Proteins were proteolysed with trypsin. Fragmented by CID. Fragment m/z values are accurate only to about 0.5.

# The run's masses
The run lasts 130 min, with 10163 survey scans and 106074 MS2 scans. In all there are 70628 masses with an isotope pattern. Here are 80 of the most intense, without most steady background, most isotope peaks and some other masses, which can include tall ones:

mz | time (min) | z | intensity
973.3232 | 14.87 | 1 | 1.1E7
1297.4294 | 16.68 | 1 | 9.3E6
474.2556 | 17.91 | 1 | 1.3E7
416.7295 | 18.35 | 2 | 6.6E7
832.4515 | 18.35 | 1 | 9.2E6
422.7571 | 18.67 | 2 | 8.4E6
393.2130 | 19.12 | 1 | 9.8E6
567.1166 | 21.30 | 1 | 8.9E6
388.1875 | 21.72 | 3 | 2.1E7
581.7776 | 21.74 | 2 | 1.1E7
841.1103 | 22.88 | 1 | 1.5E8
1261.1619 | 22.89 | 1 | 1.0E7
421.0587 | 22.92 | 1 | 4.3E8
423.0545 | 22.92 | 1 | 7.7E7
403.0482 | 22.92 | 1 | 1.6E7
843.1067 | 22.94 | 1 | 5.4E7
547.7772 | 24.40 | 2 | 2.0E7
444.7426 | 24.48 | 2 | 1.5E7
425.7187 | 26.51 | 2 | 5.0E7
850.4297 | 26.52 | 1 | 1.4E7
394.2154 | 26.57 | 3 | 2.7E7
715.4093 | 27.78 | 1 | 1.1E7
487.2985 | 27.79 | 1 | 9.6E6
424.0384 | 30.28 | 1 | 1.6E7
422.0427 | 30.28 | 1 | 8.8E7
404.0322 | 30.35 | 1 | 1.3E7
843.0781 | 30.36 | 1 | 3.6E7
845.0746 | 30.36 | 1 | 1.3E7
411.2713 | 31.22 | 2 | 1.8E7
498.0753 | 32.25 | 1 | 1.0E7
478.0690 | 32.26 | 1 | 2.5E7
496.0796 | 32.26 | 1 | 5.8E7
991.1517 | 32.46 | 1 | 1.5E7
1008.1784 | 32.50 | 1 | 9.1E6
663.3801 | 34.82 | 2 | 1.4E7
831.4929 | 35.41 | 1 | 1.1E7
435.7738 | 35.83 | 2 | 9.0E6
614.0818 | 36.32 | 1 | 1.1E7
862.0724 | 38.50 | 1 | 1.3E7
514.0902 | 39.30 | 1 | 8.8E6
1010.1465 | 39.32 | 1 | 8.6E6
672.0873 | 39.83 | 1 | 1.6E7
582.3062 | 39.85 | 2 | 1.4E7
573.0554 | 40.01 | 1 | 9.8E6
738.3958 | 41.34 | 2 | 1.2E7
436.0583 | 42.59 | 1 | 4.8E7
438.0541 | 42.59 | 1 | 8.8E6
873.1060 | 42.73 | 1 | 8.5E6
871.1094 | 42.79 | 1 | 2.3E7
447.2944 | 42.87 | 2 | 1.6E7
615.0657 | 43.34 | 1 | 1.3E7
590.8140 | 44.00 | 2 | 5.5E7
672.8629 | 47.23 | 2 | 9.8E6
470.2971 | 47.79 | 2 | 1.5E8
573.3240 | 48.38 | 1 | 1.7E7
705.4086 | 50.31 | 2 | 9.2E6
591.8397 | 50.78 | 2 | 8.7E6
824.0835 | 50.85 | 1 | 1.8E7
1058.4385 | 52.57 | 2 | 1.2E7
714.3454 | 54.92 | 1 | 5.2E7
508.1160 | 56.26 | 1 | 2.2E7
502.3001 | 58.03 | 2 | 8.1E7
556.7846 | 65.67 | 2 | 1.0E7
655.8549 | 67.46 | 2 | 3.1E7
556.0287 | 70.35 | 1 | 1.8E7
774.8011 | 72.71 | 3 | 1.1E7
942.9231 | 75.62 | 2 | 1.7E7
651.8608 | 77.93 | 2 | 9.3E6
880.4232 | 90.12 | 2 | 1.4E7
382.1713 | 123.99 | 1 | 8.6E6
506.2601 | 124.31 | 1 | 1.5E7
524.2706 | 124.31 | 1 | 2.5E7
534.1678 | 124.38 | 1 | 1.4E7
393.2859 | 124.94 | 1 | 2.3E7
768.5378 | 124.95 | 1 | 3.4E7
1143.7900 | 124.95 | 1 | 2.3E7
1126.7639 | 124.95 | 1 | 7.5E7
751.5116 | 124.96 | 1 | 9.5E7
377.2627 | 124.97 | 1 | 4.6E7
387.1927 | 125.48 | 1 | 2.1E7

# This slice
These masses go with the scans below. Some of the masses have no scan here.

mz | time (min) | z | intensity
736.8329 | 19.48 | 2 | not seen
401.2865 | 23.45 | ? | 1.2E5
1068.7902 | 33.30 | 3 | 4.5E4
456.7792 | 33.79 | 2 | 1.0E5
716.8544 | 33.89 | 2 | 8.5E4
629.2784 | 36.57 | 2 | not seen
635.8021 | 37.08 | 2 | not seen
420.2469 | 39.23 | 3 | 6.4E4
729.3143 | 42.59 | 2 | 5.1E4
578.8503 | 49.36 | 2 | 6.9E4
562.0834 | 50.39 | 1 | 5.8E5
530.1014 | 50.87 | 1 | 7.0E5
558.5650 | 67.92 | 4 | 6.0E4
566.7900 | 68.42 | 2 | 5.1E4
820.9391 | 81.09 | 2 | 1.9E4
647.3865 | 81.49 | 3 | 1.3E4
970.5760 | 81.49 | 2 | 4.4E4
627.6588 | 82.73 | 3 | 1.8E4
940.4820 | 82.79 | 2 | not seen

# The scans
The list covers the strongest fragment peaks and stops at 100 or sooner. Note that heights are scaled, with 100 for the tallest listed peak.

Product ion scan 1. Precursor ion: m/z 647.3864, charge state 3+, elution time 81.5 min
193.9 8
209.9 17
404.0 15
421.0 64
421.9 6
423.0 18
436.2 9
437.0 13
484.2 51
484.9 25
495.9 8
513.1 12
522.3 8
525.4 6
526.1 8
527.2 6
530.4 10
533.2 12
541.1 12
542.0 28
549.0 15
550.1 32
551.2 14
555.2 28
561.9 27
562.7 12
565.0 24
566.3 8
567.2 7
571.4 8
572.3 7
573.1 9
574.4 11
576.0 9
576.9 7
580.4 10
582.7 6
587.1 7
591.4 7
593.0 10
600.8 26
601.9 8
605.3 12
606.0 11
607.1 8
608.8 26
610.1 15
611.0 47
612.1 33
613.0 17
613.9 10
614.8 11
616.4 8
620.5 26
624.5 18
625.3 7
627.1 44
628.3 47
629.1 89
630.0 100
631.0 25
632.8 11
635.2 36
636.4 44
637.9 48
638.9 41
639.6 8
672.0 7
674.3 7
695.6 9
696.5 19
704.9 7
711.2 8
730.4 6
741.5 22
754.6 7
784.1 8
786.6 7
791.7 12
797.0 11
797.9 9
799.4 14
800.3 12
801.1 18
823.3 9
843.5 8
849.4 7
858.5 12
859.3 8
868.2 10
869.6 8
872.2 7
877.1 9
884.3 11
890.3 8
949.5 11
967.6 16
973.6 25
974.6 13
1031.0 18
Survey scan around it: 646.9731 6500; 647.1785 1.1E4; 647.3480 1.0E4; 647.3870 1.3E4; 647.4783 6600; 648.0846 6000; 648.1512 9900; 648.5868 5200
Assignments: 484.2 y9^2 | 542.0 y10^2 | 591.4 b11-H2O^2 | 628.3 y6 | 695.6 y13^2 | 741.5 y7 | 801.1 y15^2 | 858.5 b8 | 967.6 y9 | 973.6 b9 | 974.6 b9 iso1
Putative peptide: ILLPNPPIDPELPAISIK
Reliability: fairly confident

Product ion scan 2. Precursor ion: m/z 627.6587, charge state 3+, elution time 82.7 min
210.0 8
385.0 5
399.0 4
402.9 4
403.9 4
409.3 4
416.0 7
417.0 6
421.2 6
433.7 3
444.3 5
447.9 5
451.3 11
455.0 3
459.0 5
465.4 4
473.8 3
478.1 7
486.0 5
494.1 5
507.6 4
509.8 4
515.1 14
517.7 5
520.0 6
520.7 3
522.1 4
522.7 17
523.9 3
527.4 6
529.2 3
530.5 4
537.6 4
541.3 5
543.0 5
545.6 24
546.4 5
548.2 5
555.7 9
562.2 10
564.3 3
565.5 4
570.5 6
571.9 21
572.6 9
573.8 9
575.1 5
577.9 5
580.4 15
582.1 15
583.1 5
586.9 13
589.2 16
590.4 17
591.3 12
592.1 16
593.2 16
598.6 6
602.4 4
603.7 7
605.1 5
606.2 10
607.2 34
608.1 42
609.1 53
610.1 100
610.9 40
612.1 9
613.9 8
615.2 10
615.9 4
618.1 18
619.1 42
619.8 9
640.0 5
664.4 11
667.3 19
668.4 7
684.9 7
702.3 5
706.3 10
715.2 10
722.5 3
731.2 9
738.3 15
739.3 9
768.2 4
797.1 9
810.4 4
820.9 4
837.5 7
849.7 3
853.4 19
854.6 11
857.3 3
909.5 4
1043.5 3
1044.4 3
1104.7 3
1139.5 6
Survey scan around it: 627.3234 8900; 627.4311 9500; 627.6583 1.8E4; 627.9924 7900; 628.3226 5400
Assignments: 451.3 y3 | 515.1 b5 | 522.7 b10^2 | 562.2 y4-H2O | 571.9 b11^2 | 580.4 y4 | 602.4 b6 | 607.2 b12^2 | 667.3 y5 | 668.4 y5 iso1 | 706.3 b14-H2O^2 | 715.2 b14^2 | 731.2 b7 | 738.3 y6 | 739.3 y6 iso1 | 797.1 b15^2 | 837.5 y7 | 853.4 b16^2 | 1043.5 b10
Putative peptide: LQAMASELQAVASEYLR as its M+1 isotope
Reliability: fairly confident

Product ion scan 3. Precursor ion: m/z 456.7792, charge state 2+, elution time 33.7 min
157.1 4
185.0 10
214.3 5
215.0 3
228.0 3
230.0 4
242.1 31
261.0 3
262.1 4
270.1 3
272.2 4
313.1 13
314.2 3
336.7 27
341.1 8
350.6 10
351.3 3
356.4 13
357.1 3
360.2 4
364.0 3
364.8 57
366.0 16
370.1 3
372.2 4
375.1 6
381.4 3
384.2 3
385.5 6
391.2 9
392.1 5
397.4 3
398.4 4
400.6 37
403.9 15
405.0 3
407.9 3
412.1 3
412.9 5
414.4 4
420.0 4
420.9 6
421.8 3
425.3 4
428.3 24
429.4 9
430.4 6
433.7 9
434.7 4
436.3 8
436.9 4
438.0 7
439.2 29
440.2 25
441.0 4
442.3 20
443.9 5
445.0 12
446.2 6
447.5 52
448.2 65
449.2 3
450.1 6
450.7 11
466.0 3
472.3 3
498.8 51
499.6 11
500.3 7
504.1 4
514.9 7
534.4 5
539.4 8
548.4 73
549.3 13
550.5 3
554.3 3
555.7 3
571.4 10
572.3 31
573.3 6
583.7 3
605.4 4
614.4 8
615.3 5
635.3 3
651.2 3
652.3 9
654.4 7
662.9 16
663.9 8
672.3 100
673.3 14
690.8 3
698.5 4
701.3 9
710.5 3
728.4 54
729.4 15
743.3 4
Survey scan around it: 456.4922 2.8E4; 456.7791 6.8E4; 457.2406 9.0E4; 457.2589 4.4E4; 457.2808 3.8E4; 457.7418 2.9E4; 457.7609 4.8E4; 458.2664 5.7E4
Assignments: 157.1 a2 | 185.0 b2 | 242.1 b3 | 313.1 a4 | 341.1 b4 | 364.8 y8^2 | 400.6 y9^2 | 447.5 p-H2O^2 | 554.3 y6-H2O | 572.3 y6 | 573.3 y6 iso1 | 728.4 y8 | 729.4 y8 iso1
Putative peptide: LAGVGTPIGK
Reliability: tentative

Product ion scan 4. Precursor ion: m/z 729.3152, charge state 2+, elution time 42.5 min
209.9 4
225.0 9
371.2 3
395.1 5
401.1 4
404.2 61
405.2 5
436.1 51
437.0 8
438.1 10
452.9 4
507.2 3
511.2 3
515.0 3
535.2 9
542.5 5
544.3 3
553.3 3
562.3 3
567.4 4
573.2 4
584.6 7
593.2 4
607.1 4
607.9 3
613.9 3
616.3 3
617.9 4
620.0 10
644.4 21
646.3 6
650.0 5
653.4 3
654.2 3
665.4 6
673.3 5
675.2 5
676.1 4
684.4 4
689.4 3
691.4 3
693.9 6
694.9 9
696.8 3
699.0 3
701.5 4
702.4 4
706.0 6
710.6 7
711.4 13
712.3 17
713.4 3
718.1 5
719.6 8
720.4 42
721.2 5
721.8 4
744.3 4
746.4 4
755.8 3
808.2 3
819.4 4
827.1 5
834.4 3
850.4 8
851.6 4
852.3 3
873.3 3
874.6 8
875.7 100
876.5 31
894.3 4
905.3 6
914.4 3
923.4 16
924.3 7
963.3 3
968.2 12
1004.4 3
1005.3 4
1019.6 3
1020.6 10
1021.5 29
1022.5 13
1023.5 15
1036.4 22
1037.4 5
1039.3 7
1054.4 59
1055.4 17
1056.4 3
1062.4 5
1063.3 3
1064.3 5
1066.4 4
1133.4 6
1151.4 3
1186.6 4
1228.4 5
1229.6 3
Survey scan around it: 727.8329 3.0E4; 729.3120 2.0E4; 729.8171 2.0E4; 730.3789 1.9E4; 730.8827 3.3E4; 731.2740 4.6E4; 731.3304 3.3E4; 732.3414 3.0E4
Assignments: 401.1 b4-H2O | 404.2 y3 | 405.2 y3 iso1 | 535.2 y4 | 644.4 y11^2 | 720.4 p-H2O^2 | 834.4 b8-H2O | 852.3 b8 | 905.3 b9-H2O | 923.4 b9 | 924.3 b9 iso1 | 968.2 y8 | 1036.4 b10-H2O | 1037.4 b10-H2O iso1 | 1039.3 y9 | 1054.4 b10 | 1055.4 b10 iso1 | 1133.4 b11-H2O | 1151.4 b11
Putative peptide: AVTFAC(cam)SDAMPC(cam)K
Reliability: confident

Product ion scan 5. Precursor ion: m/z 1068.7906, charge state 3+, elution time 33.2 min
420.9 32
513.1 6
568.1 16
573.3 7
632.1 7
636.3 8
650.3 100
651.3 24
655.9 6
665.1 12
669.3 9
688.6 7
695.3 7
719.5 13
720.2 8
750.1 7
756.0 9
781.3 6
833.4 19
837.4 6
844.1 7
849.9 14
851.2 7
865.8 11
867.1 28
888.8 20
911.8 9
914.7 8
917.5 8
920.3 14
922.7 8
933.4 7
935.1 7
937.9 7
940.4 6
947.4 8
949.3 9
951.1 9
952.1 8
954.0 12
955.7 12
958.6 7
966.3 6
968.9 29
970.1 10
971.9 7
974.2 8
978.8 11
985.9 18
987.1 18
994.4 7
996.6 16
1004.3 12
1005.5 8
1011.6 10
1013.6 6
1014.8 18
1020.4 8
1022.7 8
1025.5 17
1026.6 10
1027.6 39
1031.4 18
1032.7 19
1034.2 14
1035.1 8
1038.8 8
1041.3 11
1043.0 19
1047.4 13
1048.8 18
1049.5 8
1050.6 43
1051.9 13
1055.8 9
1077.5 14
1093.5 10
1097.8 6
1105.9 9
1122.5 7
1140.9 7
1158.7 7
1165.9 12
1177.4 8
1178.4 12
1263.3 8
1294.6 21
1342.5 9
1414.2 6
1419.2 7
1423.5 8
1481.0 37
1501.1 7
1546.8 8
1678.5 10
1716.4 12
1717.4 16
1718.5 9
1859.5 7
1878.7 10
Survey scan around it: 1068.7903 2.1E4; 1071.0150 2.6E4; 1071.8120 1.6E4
Assignments: 650.3 y5 | 651.3 y5 iso1 | 695.3 b6 | 720.2 b17^2 | 781.3 a8 | 833.4 y7-NH3 | 911.8 y18^2 | 955.7 y19^2 | 994.4 b11 | 1032.7 y21-H2O^2 | 1041.3 y21^2 | 1105.9 y23^2 | 1122.5 b13 | 1140.9 y24^2 | 1177.4 y10 or b27^2 | 1294.6 b15 | 1414.2 b31-H2O^2 | 1481.0 b32^2 | 1678.5 y16
Putative peptide: IGQHMQGGGGAAGGDSGSSGGGDQTPEAEYQDPK as its M+1 isotope
Reliability: fairly confident

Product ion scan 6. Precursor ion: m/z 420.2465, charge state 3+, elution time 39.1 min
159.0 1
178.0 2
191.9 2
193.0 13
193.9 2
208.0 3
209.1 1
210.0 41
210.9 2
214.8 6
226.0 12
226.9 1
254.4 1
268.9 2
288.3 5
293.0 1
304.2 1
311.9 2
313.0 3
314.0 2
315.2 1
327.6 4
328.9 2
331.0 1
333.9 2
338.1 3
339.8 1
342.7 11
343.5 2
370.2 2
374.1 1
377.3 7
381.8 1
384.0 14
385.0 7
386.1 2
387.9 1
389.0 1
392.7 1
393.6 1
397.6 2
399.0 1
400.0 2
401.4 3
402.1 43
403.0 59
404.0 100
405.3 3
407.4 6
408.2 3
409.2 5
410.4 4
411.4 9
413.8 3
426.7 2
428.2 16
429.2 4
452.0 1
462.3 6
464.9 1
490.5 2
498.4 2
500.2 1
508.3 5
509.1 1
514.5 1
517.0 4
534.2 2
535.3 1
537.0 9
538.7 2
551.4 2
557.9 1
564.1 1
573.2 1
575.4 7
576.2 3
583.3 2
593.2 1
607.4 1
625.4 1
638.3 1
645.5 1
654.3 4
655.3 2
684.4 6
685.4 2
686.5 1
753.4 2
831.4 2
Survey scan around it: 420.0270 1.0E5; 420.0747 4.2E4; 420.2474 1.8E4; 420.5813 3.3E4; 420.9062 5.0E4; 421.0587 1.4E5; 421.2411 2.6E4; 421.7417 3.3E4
Assignments: 342.7 b7^2 | 411.4 y4-NH3 | 428.2 y4 | 429.2 y4 iso1 | 537.0 y10^2 | 575.4 y5 | 576.2 y5 iso1 | 684.4 b7 | 685.4 b7 iso1 | 831.4 b8
Putative peptide: SVKAGLQFPVGR
Reliability: fairly confident

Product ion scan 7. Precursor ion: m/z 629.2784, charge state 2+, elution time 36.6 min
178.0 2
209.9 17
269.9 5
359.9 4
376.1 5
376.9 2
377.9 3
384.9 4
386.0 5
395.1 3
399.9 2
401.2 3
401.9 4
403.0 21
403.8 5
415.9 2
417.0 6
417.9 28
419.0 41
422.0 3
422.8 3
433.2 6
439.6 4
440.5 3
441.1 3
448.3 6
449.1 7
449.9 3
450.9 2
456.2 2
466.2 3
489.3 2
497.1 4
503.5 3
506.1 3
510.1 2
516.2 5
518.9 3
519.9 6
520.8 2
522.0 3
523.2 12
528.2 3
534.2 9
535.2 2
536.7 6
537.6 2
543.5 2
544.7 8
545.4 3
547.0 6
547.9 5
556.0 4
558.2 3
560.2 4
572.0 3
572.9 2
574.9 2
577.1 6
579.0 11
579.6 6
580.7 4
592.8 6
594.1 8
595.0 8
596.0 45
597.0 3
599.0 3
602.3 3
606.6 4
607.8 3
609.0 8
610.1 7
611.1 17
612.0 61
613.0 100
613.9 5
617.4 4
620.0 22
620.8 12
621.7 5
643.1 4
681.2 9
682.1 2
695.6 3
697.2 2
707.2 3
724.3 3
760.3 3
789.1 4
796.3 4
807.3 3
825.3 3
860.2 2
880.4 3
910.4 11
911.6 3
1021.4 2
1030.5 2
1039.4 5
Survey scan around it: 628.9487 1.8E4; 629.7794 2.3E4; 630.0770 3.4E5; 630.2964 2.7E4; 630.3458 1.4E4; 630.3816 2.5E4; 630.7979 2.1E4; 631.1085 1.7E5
Assignments: 376.1 y4 | 433.2 y5 | 516.2 y6-H2O | 534.2 y6 | 535.2 y6 iso1 | 560.2 b5-NH3 | 577.1 b5 | 620.0 p-H2O^2 | 681.2 y7 | 682.1 y7 iso1 | 707.2 b6-NH3 | 724.3 b6 | 796.3 y8 | 807.3 b7-H2O | 825.3 b7 | 910.4 y9 | 1021.4 y10-H2O | 1039.4 y10
Putative peptide: FAENDFTGGGSR
Reliability: fairly confident

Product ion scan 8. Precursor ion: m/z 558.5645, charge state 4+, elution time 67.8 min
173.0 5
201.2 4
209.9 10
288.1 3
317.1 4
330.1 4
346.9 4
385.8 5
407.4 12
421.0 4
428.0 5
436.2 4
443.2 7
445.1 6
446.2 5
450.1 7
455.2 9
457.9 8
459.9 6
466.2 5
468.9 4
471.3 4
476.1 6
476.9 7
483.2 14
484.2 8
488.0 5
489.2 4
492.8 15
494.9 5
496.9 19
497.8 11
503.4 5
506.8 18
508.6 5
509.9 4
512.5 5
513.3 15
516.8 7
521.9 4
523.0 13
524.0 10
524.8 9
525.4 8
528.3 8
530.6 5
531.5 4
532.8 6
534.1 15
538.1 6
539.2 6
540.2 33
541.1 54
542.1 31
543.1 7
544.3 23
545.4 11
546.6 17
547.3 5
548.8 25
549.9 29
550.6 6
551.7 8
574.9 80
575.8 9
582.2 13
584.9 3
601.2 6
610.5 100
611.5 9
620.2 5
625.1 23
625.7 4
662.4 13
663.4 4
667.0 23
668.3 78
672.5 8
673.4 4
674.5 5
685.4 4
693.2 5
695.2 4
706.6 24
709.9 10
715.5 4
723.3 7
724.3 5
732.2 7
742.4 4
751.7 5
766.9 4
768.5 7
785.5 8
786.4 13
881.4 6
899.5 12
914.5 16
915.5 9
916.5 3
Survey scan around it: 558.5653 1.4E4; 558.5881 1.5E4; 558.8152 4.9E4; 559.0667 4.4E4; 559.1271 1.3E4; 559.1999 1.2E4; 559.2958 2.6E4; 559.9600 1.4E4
Assignments: 407.4 y13^3 | 496.9 y10^2 | 506.8 b9^2 | 513.3 y5 | 546.6 y11^2 | 574.9 y12^2 | 582.2 y18^3 | 601.2 b5 | 610.5 y13^2 | 667.0 y14^2 | 668.3 y20^3 | 706.6 y21^3 | 786.4 b7 | 899.5 b8
Putative peptide: NDEELGKLLAGVTIAHGGVIPK
Reliability: confident

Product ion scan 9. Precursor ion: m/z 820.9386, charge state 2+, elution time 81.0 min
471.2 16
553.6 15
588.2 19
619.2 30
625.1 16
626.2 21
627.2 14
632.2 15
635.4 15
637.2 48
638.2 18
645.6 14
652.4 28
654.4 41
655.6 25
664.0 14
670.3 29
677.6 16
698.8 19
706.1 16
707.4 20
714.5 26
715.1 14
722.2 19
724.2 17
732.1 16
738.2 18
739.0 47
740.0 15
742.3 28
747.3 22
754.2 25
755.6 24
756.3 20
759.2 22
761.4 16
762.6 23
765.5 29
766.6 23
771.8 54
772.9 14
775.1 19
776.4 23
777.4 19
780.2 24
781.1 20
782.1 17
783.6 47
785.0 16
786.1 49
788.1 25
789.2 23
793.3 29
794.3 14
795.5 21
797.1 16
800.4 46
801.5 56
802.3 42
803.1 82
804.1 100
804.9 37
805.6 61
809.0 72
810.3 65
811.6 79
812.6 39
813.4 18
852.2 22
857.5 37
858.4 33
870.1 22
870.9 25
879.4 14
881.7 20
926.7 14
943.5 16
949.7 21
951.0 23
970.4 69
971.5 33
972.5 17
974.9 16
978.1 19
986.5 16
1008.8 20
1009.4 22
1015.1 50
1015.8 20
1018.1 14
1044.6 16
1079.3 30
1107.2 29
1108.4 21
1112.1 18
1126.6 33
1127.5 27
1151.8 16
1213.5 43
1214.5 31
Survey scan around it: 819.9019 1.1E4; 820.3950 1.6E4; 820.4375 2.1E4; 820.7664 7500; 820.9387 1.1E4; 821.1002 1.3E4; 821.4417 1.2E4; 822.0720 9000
Assignments: 652.4 b7-H2O | 670.3 b7 | 742.3 y5 | 765.5 b8-H2O | 783.6 b8 | 811.6 p-H2O^2 | 857.5 y6 | 970.4 y7 | 971.5 y7 iso1 | 1126.6 y9 | 1127.5 y9 iso1 | 1213.5 y10 | 1214.5 y10 iso1
Putative peptide: LSLLSGVLDYEQFR as its M+1 isotope
Reliability: leaning

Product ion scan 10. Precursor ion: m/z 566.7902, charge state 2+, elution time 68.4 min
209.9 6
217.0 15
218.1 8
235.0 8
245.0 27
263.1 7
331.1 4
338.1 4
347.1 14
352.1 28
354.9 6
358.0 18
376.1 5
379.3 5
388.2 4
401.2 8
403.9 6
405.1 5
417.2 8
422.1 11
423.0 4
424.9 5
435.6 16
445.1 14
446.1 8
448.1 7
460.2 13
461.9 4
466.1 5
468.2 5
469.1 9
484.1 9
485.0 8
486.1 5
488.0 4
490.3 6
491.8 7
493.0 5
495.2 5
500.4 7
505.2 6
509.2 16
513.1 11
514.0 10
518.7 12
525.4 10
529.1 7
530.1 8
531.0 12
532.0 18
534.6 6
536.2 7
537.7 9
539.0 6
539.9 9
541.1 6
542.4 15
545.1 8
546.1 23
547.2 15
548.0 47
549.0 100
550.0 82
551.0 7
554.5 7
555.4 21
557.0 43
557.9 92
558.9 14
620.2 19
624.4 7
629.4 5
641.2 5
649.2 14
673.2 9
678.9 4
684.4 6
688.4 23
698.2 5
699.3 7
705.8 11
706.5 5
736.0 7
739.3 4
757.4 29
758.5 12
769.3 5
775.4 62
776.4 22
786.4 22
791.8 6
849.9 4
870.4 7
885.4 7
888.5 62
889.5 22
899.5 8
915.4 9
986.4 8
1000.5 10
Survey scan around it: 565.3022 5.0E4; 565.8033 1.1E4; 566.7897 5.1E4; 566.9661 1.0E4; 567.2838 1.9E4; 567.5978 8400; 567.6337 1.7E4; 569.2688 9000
Assignments: 217.0 a2 | 245.0 b2 | 347.1 y3 | 358.0 b3 | 417.2 a4 | 445.1 b4 or y8^2 | 460.2 y4 | 555.4 y5-H2O | 557.9 p-H2O^2 | 688.4 y6 | 757.4 y7-H2O | 758.5 y7-H2O iso1 | 775.4 y7 | 776.4 y7 iso1 | 786.4 b7 | 888.5 y8 | 889.5 y8 iso1 | 915.4 b8
Putative peptide: DELSDLLEAK
Reliability: confident

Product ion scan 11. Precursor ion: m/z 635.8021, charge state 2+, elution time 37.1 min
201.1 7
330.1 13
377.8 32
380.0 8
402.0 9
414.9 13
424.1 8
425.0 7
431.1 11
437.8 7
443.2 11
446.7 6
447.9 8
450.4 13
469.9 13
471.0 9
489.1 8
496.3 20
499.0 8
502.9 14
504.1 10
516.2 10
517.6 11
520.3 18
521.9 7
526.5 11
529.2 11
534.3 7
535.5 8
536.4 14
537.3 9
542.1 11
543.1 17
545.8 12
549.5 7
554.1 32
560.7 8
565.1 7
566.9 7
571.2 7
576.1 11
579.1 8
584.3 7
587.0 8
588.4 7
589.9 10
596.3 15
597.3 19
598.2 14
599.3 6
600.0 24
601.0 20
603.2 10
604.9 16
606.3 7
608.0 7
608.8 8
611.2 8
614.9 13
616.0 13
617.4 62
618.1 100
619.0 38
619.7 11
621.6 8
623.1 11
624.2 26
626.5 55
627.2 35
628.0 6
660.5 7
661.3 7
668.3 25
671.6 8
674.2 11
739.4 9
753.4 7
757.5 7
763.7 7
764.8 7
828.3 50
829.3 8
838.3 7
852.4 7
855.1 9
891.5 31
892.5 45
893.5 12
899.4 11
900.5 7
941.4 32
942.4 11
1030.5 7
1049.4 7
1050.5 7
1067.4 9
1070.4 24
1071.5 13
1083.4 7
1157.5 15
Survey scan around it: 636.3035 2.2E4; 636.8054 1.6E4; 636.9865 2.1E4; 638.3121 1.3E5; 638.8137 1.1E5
Assignments: 201.1 b2 | 330.1 b3 | 443.2 b4 | 496.3 y4 | 597.3 y5 | 603.2 b5 | 626.5 p-H2O^2 | 668.3 y6 | 674.2 b6 | 757.5 b7-H2O | 828.3 y7 | 829.3 y7 iso1 | 941.4 y8 | 942.4 y8 iso1 | 1049.4 b9-H2O | 1067.4 b9 | 1070.4 y9 | 1071.5 y9 iso1 | 1157.5 y10
Putative peptide: LSELC(cam)ATYEGK
Reliability: confident

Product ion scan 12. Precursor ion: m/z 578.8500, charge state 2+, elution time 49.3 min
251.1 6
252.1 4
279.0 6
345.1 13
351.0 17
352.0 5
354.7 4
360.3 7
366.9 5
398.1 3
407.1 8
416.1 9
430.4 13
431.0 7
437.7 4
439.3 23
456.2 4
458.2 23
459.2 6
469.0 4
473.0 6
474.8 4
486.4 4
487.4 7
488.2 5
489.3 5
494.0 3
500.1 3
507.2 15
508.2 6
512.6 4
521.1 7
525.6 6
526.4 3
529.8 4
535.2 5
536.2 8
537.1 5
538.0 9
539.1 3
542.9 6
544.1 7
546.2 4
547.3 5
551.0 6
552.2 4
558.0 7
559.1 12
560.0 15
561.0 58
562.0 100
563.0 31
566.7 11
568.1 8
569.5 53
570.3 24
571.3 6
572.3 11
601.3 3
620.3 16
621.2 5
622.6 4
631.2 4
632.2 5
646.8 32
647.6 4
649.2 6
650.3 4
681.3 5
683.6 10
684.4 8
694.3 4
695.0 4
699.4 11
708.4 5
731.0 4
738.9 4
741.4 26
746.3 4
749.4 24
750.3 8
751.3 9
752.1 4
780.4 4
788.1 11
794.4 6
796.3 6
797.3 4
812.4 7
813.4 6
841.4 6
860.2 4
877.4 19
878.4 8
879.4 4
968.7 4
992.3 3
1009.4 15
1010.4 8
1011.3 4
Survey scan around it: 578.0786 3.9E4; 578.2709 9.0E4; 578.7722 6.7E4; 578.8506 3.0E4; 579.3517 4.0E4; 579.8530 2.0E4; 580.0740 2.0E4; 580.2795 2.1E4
Assignments: 345.1 y3 | 398.1 b5-H2O | 416.1 b5 | 458.2 y4 | 459.2 y4 iso1 | 569.5 p-H2O^2 | 681.3 b8-H2O | 699.4 b8 | 741.4 y7 | 794.4 b9-H2O | 812.4 b9
Putative peptide: STAGVGIILPTK
Reliability: confident

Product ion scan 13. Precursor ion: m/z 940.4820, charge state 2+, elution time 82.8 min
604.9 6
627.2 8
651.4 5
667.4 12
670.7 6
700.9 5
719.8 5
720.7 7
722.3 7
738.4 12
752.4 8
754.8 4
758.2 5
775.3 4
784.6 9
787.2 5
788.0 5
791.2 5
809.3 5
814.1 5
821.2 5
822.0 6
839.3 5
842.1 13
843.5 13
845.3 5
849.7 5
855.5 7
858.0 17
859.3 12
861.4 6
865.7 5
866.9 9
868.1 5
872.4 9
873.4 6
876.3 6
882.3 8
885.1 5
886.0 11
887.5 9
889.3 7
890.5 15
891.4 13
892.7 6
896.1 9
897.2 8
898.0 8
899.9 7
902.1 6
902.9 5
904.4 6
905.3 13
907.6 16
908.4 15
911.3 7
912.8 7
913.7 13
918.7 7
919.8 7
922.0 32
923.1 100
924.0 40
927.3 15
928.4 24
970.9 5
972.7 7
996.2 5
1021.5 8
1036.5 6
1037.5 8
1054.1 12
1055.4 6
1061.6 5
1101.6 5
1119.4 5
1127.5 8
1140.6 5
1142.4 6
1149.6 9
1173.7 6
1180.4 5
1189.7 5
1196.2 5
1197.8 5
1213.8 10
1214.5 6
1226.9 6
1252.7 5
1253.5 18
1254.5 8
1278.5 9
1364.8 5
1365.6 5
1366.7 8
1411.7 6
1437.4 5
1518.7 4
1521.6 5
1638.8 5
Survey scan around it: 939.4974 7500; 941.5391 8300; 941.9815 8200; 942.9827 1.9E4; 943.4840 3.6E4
Assignments: 667.4 y5 | 738.4 y6 | 784.6 y14^2 | 890.5 y8-H2O | 972.7 b9 | 1036.5 y9 | 1142.4 b11 | 1149.6 y10 | 1213.8 b12 | 1278.5 y11 | 1411.7 b14-H2O | 1638.8 y15
Putative peptide: LQAMASELQAVASEYLR
Reliability: fairly confident

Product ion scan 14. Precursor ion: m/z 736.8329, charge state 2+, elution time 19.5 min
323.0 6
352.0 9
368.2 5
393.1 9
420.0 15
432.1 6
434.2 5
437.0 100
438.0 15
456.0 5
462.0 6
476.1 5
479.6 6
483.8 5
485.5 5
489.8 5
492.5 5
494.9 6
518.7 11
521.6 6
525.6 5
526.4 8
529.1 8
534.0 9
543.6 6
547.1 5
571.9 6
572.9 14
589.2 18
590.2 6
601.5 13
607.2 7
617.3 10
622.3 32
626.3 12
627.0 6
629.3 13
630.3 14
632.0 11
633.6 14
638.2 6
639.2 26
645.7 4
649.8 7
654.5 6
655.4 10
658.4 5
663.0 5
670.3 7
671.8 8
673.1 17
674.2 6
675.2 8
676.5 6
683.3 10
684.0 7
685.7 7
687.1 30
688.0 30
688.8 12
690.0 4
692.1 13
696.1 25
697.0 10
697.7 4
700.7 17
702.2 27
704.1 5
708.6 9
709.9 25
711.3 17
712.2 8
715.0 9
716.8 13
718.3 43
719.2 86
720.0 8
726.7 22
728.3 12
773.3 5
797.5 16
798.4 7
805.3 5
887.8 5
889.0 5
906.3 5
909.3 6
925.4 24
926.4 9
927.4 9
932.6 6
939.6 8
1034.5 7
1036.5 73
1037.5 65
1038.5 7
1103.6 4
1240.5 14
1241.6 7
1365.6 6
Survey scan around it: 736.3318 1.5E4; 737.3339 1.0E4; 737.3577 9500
Assignments: 432.1 b4 | 529.1 b5-H2O | 547.1 b5 | 629.3 y5 | 658.4 b6-NH3 | 675.2 b6 | 683.3 y6-NH3 | 797.5 y7 | 798.4 y7 iso1 | 925.4 y8 | 926.4 y8 iso1 | 1240.5 b11 | 1241.6 b11 iso1
Putative peptide: STQDDQPAPHYGR as its M+1 isotope
Reliability: fairly confident

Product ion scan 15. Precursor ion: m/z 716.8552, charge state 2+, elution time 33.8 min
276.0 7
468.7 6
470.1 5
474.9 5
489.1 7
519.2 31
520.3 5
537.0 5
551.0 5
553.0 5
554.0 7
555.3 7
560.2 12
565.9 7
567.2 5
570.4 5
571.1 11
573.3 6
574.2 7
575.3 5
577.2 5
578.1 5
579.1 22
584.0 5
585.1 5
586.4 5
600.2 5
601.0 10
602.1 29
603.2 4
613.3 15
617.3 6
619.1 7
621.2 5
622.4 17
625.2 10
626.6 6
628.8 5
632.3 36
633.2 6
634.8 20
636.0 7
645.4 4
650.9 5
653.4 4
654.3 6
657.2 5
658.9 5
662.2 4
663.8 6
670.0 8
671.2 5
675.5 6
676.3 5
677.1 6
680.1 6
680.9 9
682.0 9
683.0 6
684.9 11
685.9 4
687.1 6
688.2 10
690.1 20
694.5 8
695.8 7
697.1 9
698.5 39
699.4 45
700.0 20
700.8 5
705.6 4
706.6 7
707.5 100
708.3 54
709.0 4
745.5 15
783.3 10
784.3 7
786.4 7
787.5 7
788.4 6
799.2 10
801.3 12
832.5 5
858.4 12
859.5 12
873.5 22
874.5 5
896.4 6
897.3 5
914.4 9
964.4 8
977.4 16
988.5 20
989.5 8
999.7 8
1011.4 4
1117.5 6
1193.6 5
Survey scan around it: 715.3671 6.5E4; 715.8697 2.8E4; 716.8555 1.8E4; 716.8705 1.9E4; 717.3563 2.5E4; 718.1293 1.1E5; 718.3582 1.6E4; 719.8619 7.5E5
Assignments: 519.2 y4 | 520.3 y4 iso1 | 560.2 b6 | 632.3 y5 | 633.2 y5 iso1 | 688.2 b7 | 707.5 p-H2O^2 | 745.5 y6 | 783.3 b8-H2O | 801.3 b8 | 873.5 y7 | 874.5 y7 iso1 | 896.4 b9-H2O | 914.4 b9 | 988.5 y8 | 989.5 y8 iso1 | 1011.4 b10-NH3
Putative peptide: TGASQDQILNETR
Reliability: confident

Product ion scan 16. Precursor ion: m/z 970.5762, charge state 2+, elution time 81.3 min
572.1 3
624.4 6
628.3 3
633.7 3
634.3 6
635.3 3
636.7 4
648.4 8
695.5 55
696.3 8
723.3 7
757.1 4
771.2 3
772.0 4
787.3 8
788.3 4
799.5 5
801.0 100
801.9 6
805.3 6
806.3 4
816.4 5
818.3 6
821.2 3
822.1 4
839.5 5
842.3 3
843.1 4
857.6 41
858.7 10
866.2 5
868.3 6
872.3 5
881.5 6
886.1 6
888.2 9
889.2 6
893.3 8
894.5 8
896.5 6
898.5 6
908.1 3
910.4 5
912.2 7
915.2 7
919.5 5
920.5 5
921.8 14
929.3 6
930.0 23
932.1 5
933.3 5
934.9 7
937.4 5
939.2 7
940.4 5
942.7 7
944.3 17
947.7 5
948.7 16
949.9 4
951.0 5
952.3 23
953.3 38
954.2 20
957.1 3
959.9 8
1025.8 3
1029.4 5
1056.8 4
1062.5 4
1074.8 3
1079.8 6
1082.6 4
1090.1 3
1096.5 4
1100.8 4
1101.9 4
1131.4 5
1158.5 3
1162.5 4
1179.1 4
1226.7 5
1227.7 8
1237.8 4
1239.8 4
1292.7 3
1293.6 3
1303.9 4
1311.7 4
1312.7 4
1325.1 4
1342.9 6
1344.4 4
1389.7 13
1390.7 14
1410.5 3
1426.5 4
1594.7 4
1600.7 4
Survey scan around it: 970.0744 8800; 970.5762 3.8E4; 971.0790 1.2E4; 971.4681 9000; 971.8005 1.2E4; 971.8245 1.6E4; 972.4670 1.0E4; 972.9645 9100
Same neutral mass as scan 1, in a different charge state and at about the same time. Recurring here: that scan's y6, y13^2 and y15^2.
Assignments: 628.3 y6 | 648.4 b6 | 695.5 y13^2 | 801.0 y15^2 | 857.6 y16^2 | 1082.6 y10 | 1292.7 y12 | 1293.6 y12 iso1 | 1389.7 y13 | 1390.7 y13 iso1
Putative peptide: ILLPNPPIDPELPAISIK
Reliability: leaning

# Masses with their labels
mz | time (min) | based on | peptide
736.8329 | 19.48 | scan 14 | STQDDQPAPHYGR as its M+1 isotope
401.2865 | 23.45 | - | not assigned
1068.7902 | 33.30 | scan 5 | IGQHMQGGGGAAGGDSGSSGGGDQTPEAEYQDPK as its M+1 isotope
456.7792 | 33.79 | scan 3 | LAGVGTPIGK (uncertain)
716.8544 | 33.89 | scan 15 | TGASQDQILNETR
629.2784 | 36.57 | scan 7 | FAENDFTGGGSR
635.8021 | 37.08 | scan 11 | LSELC(cam)ATYEGK
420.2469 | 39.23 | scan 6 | SVKAGLQFPVGR
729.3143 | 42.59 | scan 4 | AVTFAC(cam)SDAMPC(cam)K
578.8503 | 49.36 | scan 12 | STAGVGIILPTK
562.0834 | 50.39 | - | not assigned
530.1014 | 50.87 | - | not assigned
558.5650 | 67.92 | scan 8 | NDEELGKLLAGVTIAHGGVIPK
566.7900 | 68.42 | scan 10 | DELSDLLEAK
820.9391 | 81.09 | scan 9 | LSLLSGVLDYEQFR as its M+1 isotope (uncertain)
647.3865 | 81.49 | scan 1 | ILLPNPPIDPELPAISIK
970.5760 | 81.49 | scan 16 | ILLPNPPIDPELPAISIK (uncertain)
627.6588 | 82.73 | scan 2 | LQAMASELQAVASEYLR as its M+1 isotope
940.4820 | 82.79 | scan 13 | LQAMASELQAVASEYLR